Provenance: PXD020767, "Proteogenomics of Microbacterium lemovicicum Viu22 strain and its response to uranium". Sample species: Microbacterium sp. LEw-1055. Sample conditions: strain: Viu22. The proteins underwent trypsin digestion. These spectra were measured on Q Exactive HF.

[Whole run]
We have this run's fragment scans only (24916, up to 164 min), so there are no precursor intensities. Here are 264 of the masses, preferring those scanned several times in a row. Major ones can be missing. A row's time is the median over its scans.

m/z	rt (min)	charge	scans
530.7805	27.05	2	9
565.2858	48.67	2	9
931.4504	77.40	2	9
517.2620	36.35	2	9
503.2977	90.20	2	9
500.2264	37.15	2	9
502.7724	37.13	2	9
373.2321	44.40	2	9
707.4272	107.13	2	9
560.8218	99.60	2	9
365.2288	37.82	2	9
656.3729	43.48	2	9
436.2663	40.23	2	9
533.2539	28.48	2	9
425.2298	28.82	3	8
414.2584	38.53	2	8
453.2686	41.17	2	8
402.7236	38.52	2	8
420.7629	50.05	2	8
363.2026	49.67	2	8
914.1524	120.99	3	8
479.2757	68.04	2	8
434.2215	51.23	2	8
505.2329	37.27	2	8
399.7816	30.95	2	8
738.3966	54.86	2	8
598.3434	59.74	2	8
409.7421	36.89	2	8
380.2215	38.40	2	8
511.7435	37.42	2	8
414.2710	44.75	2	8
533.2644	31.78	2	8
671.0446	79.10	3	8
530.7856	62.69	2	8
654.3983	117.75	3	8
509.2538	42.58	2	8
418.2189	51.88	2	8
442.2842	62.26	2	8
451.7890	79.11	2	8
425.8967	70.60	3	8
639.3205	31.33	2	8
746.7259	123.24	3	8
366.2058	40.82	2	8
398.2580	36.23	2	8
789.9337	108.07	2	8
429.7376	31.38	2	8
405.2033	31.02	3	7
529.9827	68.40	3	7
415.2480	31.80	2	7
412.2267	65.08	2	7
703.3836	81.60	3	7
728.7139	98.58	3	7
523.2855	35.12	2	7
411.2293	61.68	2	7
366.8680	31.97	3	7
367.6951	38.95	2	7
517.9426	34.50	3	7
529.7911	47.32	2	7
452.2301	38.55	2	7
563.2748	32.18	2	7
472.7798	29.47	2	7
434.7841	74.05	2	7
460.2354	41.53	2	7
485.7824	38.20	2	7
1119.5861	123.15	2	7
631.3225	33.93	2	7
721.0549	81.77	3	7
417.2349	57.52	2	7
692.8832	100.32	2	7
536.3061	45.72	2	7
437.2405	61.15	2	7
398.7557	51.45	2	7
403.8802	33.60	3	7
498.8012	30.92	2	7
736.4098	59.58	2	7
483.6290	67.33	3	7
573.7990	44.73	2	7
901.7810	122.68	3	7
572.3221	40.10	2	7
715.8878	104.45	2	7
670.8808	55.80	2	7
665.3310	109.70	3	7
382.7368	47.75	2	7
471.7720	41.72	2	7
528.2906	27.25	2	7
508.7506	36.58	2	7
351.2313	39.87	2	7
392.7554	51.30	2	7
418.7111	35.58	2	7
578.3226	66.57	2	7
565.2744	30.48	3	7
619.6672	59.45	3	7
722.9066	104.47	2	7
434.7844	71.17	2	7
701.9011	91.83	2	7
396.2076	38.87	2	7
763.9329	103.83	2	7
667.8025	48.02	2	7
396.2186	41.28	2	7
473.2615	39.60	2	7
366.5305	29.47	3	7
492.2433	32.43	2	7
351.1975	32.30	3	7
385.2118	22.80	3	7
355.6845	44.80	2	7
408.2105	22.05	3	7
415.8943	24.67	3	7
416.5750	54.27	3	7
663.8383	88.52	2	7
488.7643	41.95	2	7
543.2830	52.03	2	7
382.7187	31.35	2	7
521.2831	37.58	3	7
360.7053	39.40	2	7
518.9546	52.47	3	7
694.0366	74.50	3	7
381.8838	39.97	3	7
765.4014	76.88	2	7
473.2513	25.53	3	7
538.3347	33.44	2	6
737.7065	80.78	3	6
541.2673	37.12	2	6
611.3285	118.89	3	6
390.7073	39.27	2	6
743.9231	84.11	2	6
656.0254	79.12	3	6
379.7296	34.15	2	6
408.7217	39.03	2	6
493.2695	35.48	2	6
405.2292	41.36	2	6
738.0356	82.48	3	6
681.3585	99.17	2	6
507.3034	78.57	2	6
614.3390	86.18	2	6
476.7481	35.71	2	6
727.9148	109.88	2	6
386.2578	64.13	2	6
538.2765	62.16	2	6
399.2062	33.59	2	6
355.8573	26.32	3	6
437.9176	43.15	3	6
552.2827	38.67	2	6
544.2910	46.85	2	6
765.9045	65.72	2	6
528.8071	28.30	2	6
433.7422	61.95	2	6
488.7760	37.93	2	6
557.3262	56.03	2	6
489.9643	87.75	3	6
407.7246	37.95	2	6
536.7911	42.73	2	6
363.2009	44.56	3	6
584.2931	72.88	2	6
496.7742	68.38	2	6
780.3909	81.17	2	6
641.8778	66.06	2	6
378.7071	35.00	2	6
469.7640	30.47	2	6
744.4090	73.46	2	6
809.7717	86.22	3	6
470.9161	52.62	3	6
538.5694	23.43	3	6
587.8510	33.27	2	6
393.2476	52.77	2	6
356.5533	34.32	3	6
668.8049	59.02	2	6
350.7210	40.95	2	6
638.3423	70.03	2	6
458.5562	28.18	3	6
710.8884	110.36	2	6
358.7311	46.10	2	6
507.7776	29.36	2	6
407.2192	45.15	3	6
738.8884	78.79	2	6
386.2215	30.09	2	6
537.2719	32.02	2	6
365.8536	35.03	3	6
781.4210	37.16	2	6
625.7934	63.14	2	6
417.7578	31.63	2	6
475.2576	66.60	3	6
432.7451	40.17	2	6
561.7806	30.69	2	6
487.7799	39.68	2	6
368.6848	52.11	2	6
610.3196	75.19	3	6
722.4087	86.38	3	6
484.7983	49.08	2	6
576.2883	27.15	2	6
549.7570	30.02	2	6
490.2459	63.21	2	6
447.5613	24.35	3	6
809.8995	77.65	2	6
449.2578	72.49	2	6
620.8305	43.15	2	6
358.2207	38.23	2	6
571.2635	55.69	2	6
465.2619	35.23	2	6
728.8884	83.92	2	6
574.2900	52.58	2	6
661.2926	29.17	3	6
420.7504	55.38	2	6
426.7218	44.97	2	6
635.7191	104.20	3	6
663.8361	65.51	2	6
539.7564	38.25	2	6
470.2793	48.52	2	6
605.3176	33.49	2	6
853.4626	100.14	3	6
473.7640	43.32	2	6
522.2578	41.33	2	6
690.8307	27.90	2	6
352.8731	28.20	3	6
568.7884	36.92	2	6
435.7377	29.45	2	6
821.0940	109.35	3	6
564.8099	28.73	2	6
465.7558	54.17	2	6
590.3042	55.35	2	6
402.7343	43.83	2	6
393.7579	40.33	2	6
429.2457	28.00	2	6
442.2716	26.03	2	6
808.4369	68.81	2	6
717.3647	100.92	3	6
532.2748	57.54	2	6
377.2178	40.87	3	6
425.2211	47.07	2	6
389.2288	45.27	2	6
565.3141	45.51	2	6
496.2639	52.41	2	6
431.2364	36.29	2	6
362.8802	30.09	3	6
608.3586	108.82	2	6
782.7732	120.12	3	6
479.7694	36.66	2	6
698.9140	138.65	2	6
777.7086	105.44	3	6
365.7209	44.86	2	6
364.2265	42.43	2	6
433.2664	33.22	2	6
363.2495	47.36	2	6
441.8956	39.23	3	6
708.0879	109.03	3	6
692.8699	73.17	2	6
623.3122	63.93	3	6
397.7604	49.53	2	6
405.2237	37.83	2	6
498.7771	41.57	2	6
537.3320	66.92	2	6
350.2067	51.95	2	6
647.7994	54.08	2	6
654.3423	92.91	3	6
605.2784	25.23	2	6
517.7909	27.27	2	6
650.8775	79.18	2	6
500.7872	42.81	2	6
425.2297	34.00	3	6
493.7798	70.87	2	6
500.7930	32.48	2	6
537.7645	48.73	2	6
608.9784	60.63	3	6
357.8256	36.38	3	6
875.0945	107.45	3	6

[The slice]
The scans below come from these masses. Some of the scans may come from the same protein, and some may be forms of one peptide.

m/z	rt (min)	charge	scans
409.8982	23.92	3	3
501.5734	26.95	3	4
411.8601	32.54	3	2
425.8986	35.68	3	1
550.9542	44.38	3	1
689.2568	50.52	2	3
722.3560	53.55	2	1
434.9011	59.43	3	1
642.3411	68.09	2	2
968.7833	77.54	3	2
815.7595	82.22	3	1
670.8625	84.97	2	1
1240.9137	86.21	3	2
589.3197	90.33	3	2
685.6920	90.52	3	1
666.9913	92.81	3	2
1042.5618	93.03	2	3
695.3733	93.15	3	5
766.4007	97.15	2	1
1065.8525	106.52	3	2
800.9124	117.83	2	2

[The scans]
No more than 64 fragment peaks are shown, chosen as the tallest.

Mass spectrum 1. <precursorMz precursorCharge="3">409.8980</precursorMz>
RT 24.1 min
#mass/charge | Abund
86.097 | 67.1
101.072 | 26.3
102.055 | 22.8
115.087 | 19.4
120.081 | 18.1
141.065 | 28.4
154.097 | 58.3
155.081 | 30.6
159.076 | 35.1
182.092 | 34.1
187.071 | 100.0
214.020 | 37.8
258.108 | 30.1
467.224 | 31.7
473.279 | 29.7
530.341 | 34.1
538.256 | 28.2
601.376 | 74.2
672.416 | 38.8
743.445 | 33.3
Matched peaks:
immonium L/I 86.10
a1+ 101.07
immonium E 102.06
int. GE-CO 159.08
b2-H2O+ 182.09
int. GE 187.07
int. GEA 258.11
b5-H2O+ 467.22
y4+ 530.34
b6-H2O+ 538.26
y5+ 601.38
y6+ 672.42
y7+ 743.45
Hits: {"QAVGEAAANIRK": 0.90}
Protein: Large ribosomal subunit protein uL6 (rplF, A0A4Y3QGI5, Microbacterium testaceum)

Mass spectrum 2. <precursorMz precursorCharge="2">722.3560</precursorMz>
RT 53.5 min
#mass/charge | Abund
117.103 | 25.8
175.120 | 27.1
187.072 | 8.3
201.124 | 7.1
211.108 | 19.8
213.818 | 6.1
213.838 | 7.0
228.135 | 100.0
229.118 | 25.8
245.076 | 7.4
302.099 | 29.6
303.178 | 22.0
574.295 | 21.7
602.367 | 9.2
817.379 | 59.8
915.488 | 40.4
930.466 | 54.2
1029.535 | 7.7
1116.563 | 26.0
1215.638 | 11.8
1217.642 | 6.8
Matched peaks:
y1+ 175.12
int. EG 187.07
a2+ 201.12
b2-H2O+ 211.11
b2+ 229.12
int. DE 245.08
int. DEG 302.10
y2+ 303.18
y5+ 574.30
y8+ 817.38
y9+ 930.47
y10+ 1029.54
Hits: {"LDEGVIGADAAEQR": 0.99}
Probably co-isolated: VQVSNPTDTVNIR (2+, m/z 721.88): b2+ 228.14, y5+ 602.37, y8+ 915.49, y10+ 1116.56, y11+ 1215.64

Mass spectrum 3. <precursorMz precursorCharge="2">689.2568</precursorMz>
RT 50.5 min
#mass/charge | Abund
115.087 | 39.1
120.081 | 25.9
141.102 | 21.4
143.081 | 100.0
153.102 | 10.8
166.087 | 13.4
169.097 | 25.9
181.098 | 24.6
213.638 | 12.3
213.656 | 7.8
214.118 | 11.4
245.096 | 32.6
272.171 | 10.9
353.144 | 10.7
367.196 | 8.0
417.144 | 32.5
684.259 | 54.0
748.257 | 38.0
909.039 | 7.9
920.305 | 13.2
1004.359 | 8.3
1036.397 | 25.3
Matched peaks: no ion series assigned
Hits: unidentified

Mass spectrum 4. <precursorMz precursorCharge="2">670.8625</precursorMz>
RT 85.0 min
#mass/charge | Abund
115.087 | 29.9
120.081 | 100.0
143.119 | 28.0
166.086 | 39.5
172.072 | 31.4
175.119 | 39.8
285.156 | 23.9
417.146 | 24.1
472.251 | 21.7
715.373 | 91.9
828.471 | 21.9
Matched peaks:
b2+ 172.07
y1+ 175.12
b3+ 285.16
y4+ 472.25
y7+ 715.37
Hits: {"NGLDLLGVSAPER": 0.99}
Protein: Arginine--tRNA ligase (argS, A0A4Y3QI05, Microbacterium testaceum)

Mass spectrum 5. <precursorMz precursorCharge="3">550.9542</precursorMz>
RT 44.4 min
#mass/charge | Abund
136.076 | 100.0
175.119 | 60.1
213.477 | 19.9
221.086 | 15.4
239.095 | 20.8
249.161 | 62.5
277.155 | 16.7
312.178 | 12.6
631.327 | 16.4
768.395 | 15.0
Matched peaks:
immonium Y 136.08
y1+ 175.12
a2+ 249.16
b2+ 277.16
y2+ 312.18
y5+ 631.33
y6+ 768.40
Hits: {"IYLLGADHHGYVHR": 0.90}
Protein: Arginine--tRNA ligase (argS, A0A4Y3QI05, Microbacterium testaceum)

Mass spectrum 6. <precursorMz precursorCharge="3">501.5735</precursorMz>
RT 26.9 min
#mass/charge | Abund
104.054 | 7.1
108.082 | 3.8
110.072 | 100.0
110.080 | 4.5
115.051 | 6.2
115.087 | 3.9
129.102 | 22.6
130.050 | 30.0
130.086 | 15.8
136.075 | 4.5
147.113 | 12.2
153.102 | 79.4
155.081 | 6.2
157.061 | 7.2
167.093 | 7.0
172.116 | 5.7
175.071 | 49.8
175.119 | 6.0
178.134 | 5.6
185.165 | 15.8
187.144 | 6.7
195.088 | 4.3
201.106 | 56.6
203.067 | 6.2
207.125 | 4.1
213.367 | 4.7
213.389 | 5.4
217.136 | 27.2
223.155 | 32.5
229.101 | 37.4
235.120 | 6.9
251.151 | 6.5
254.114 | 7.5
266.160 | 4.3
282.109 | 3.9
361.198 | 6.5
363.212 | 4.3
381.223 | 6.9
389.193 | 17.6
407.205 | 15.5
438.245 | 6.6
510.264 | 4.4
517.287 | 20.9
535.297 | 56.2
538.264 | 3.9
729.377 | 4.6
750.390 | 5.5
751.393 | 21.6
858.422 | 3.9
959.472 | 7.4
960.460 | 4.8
Matched peaks:
immonium M 104.05
immonium H 110.07
y1-H2O+ 129.10
y1-NH3+ 130.09
y1+ 147.11
a2+ 175.07
b2+ 203.07
y2-H2O+ 266.16
b3-H2O+ 282.11
y3-H2O+ 363.21
y3+ 381.22
int. HPGP 389.19
y4+ 438.25
y5+ 535.30
y7+ 729.38
y8+ 858.42
y9+ 959.47
Hits: {"DSPMLTEGHPGPHK": 0.99}

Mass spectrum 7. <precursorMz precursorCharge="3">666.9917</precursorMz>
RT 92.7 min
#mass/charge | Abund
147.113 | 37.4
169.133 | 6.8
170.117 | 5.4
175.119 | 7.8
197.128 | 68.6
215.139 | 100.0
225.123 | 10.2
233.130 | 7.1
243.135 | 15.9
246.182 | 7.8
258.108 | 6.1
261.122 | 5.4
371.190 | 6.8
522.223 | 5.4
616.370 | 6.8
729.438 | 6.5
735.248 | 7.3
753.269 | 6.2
Matched peaks: no ion series assigned
Hits: unknown

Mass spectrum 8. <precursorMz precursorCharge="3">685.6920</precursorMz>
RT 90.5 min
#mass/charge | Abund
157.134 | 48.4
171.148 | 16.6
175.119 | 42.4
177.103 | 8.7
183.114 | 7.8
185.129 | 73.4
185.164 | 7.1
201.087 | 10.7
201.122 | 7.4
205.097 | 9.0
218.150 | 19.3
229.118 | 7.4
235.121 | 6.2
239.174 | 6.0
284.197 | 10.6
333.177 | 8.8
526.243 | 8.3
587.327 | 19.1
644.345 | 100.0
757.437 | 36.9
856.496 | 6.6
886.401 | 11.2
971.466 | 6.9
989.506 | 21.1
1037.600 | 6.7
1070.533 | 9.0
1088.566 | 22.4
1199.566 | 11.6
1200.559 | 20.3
Matched peaks:
int. LA-CO 157.13
y1+ 175.12
int. GF-CO 177.10
int. LA 185.13
int. EA 201.09
a2+ 201.12
int. GF 205.10
b2+ 229.12
y6+ 587.33
y7+ 644.35
y8+ 757.44
y9+ 856.50
b9+ 886.40
b11+ 1070.53
b12+ 1199.57
Hits: {"VEASHTGGFLAEVLGGGQAVR": 0.90}

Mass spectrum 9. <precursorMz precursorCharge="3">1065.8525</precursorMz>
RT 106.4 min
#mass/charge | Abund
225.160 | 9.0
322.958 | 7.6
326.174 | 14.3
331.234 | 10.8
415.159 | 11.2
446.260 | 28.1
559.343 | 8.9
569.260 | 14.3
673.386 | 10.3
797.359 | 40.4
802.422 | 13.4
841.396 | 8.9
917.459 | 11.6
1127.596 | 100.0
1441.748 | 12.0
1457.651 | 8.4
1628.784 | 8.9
Matched peaks:
y3+ 331.23
y4+ 446.26
y5+ 559.34
y6+ 673.39
y7+ 802.42
y8+ 917.46
y10+ 1127.60
y14+ 1441.75
Hits: {"VVADGGNPIFQSHMWDGSAVPLDENIDIAK": 0.90}

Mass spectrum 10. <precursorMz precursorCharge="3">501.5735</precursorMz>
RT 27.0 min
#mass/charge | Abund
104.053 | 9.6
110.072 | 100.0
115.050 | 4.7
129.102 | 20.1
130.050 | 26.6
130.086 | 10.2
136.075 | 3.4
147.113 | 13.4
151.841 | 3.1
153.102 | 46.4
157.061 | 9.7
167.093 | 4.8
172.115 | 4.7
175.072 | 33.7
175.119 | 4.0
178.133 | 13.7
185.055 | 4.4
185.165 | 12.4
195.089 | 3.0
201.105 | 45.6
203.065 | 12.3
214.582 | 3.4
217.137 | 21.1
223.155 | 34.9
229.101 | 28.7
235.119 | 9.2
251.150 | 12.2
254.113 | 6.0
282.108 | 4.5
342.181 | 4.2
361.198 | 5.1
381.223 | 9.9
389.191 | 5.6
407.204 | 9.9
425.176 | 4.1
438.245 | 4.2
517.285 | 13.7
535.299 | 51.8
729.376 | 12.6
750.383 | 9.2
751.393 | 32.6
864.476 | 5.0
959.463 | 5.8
Same precursor as scan 6 and at about the same time. The peaks in common include scan 6's b2+, y1+, y3+, y4+, y5+, y7+ and y9+.
Matched peaks:
immonium M 104.05
immonium H 110.07
y1-H2O+ 129.10
y1-NH3+ 130.09
y1+ 147.11
int. GH-CO 167.09
a2+ 175.07
b2-H2O+ 185.06
int. GH 195.09
int. PM-CO 201.11
b2+ 203.07
int. PM 229.10
int. HP 235.12
b3-H2O+ 282.11
int. PML 342.18
y3+ 381.22
int. HPGP 389.19
int. TEGH 425.18
y4+ 438.25
y5+ 535.30
y7+ 729.38
y9+ 959.46
Hits: {"DSPMLTEGHPGPHK": 0.99}

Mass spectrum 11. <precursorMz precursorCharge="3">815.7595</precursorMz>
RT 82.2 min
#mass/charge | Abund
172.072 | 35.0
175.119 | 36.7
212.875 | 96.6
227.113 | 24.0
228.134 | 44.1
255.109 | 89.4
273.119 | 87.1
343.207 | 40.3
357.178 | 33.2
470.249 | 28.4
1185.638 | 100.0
Matched peaks:
b2+ 172.07
y1+ 175.12
y4-NH3++ 227.11
int. IN 228.13
b3-H2O+ 255.11
b3+ 273.12
int. NLE 357.18
y4+ 470.25
y11+ 1185.64
Hits: {"GNTINLEFVSANPTGPLHIGHTR": 0.60}
Protein: Arginine--tRNA ligase (argS, A0A4Y3QI05, Microbacterium testaceum), if the peptide is right

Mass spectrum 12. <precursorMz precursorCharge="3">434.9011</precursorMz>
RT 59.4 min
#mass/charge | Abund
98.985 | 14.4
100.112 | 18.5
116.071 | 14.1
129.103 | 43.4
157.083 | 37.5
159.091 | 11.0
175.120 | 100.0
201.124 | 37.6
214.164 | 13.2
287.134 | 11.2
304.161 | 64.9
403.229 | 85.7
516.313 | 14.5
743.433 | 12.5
Matched peaks:
y1+ 175.12
int. SL 201.12
y2-NH3+ 287.13
y2+ 304.16
y3+ 403.23
y4+ 516.31
Hits: {"KVESLDDLVER": 0.90}

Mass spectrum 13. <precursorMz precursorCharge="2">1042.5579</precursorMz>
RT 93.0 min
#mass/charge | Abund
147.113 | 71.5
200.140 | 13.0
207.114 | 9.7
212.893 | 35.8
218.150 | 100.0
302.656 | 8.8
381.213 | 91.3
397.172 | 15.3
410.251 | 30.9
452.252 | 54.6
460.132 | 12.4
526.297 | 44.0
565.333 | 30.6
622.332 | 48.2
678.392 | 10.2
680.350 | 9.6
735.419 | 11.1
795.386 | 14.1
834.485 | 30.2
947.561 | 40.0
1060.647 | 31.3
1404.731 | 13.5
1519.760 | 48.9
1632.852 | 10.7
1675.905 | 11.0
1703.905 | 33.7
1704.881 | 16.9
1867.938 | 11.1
Matched peaks:
y1+ 147.11
y2-H2O+ 200.14
y2+ 218.15
y3+ 381.21
b4+ 410.25
y4+ 452.25
int. NDDD 460.13
y5+ 565.33
b6+ 622.33
int. PRPDLV 678.39
y6+ 680.35
b7+ 735.42
y7+ 795.39
b8+ 834.49
b9+ 947.56
b10+ 1060.65
b13+ 1404.73
b14+ 1519.76
b15+ 1632.85
a16+ 1675.91
b16+ 1703.91
Hits: {"GVPRPDLVLLNDDDLAYAK": 0.99}

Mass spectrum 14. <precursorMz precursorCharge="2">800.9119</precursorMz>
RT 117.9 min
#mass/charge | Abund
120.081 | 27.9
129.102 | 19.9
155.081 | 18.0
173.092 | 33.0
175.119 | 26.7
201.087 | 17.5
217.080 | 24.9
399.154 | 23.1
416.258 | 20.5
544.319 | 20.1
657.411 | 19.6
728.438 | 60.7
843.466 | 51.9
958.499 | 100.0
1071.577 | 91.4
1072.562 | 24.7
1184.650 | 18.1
Matched peaks:
a2+ 173.09
y1+ 175.12
b2+ 201.09
int. TD 217.08
b4-H2O+ 399.15
y3+ 416.26
y4+ 544.32
y5+ 657.41
y6+ 728.44
y7+ 843.47
y8+ 958.50
y9+ 1071.58
y10+ 1184.65
Hits: {"EATDLLDDALQQLR": 0.99}

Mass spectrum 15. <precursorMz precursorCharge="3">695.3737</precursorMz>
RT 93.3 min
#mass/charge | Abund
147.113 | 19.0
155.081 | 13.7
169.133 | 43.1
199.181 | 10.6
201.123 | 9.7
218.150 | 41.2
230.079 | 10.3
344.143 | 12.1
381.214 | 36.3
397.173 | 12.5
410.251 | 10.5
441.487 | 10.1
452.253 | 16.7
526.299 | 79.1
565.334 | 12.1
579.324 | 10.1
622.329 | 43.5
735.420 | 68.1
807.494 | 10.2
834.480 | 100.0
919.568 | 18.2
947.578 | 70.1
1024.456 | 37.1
Same neutral mass as scan 13, in a different charge state and at about the same time. Shared peaks include scan 13's b7+, b8+, b9+, y1+, y2+, y3+, y4+ and y5+.
Matched peaks:
y1+ 147.11
y2-NH3+ 201.12
y2+ 218.15
int. ND 230.08
int. DDL 344.14
y3+ 381.21
b4+ 410.25
y4+ 452.25
y5+ 565.33
int. PRPDL 579.32
b6+ 622.33
b7+ 735.42
b8+ 834.48
a9+ 919.57
b9+ 947.58
y9+ 1024.46
Hits: {"GVPRPDLVLLNDDDLAYAK": 0.99}

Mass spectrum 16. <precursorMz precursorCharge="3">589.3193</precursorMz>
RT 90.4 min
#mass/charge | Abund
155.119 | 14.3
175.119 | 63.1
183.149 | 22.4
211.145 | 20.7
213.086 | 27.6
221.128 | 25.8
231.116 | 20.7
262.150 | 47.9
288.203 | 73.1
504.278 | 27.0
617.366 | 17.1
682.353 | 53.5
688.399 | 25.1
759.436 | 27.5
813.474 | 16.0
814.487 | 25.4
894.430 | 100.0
Matched peaks:
y1+ 175.12
int. PL-CO 183.15
int. PL 211.15
int. DP 213.09
y2+ 262.15
y4+ 504.28
y5+ 617.37
b6+ 682.35
y6+ 688.40
y7+ 759.44
b8+ 894.43
Hits: {"RPLAEDPDIAALLESR": 0.99}

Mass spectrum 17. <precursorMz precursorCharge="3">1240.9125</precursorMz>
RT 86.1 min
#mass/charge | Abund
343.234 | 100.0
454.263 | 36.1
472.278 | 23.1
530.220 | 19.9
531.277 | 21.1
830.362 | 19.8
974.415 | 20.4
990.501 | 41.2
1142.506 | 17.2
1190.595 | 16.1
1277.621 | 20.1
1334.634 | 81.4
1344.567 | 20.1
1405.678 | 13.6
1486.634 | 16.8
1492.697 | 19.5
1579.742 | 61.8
Matched peaks:
y3+ 343.23
y4-H2O+ 454.26
y4+ 472.28
b4+ 530.22
b7+ 830.36
b9+ 974.42
y10+ 990.50
b11+ 1142.51
y12+ 1190.60
y13+ 1277.62
y14+ 1334.63
b13+ 1344.57
y15+ 1405.68
b15+ 1486.63
y16+ 1492.70
y17+ 1579.74
Hits: {"EREDQATSGPASDAAVGASDLLSSAGSAESSSASVEPVK": 0.90}

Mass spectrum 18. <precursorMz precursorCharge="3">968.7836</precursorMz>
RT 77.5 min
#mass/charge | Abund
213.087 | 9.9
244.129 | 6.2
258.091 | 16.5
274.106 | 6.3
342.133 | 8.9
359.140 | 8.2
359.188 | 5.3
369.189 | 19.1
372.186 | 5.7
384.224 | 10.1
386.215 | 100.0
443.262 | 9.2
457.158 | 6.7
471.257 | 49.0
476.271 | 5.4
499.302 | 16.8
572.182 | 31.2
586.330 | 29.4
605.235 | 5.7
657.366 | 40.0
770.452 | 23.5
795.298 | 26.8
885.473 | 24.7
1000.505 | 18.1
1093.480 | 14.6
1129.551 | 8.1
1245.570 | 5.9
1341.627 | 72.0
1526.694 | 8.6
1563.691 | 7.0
Matched peaks:
int. PD 213.09
b2+ 244.13
int. PC[Carbamidomethyl] 258.09
int. TGD 274.11
int. PC[Carbamidomethyl]T 359.14
y3-NH3+ 369.19
b4+ 372.19
y3+ 386.22
a5+ 443.26
int. PDED 457.16
b5+ 471.26
y4+ 499.30
int. PDEDD 572.18
y5+ 586.33
y6+ 657.37
y7+ 770.45
y8+ 885.47
y9+ 1000.51
b10+ 1093.48
y10+ 1129.55
y12+ 1341.63
y14+ 1526.69
b15+ 1563.69
Hits: {"DKGAVPC[Carbamidomethyl]TYTGDLGQPDEDDIASIPNR": 0.99}

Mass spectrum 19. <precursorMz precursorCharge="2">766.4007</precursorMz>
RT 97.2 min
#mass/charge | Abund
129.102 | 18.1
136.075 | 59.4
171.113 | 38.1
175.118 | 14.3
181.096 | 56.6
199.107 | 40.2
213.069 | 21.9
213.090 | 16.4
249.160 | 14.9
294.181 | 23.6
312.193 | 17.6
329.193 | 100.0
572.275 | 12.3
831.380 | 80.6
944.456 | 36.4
Matched peaks:
immonium Y 136.08
int. LG 171.11
y1+ 175.12
int. PT-H2O 181.10
int. PT 199.11
a2+ 249.16
y3+ 329.19
y6+ 572.28
y9+ 831.38
y10+ 944.46
Hits: {"YLPTLLGMAGADGPR": 0.90}

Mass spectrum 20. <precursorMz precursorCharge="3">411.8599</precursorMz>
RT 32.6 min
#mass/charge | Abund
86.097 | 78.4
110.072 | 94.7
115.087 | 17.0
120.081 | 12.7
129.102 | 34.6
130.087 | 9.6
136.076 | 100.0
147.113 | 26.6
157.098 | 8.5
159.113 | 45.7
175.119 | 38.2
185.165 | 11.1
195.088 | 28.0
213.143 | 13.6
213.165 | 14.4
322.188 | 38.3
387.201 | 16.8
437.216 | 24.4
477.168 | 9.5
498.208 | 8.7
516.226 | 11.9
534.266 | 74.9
Matched peaks:
immonium H 110.07
immonium F 120.08
immonium Y 136.08
int. GH 195.09
y2+ 322.19
y3+ 437.22
b5-H2O+ 498.21
b5+ 516.23
y4+ 534.27
Hits: {"YGHGTPSPDRF": 0.90}
Protein: Transcriptional regulator (DC432_08305, A0A2T7WJF8, Microbacterium testaceum)

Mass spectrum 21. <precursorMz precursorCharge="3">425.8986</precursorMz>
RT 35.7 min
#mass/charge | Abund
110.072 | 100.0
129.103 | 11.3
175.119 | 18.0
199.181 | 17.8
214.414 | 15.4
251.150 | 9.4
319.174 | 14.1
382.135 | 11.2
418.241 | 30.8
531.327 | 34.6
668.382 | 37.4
Matched peaks:
immonium H 110.07
y1+ 175.12
a2+ 199.18
int. HL 251.15
y3+ 319.17
int. DEH 382.14
y4+ 418.24
y5+ 531.33
y6+ 668.38
Hits: {"LLDEHHLVGSR": 0.99}

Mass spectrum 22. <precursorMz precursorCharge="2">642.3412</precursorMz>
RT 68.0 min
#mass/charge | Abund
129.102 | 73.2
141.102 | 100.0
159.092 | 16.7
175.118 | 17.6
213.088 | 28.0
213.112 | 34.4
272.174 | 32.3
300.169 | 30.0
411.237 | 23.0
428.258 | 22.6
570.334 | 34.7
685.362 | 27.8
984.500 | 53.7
Matched peaks:
immonium W 159.09
y1+ 175.12
a2+ 272.17
b2+ 300.17
y4-NH3+ 411.24
y4+ 428.26
y6+ 570.33
y7+ 685.36
y10+ 984.50
Hits: {"IWEAVDAAPGVR": 0.90}

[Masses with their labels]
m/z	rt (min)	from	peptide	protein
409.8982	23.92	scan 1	QAVGEAAANIRK	rplF
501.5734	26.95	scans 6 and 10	DSPMLTEGHPGPHK	-
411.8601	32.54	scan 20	YGHGTPSPDRF	Transcriptional regulator (A0A2T7WJF8)
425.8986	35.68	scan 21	LLDEHHLVGSR	-
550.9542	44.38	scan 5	IYLLGADHHGYVHR	argS
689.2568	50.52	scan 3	unknown	-
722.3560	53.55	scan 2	LDEGVIGADAAEQR	-
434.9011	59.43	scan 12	KVESLDDLVER	-
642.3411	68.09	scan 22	IWEAVDAAPGVR	-
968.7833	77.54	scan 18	DKGAVPC[Carbamidomethyl]TYTGDLGQPDEDDIASIPNR	-
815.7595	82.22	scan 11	GNTINLEFVSANPTGPLHIGHTR (uncertain)	argS, if the peptide is right
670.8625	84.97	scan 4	NGLDLLGVSAPER	argS
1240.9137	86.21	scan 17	EREDQATSGPASDAAVGASDLLSSAGSAESSSASVEPVK	-
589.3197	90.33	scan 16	RPLAEDPDIAALLESR	-
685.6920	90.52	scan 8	VEASHTGGFLAEVLGGGQAVR	-
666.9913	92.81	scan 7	unknown	-
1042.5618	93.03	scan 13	GVPRPDLVLLNDDDLAYAK	-
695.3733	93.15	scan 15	GVPRPDLVLLNDDDLAYAK	-
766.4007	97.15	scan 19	YLPTLLGMAGADGPR	-
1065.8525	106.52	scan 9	VVADGGNPIFQSHMWDGSAVPLDENIDIAK	-
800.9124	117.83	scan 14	EATDLLDDALQQLR	-

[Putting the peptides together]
- Scans 4 and 5: 2 peptides of Arginine--tRNA ligase (argS, A0A4Y3QI05, Microbacterium testaceum). These scans cover residues 335-348 and 541-553 of its 554 residues. Scan 11 may belong here too.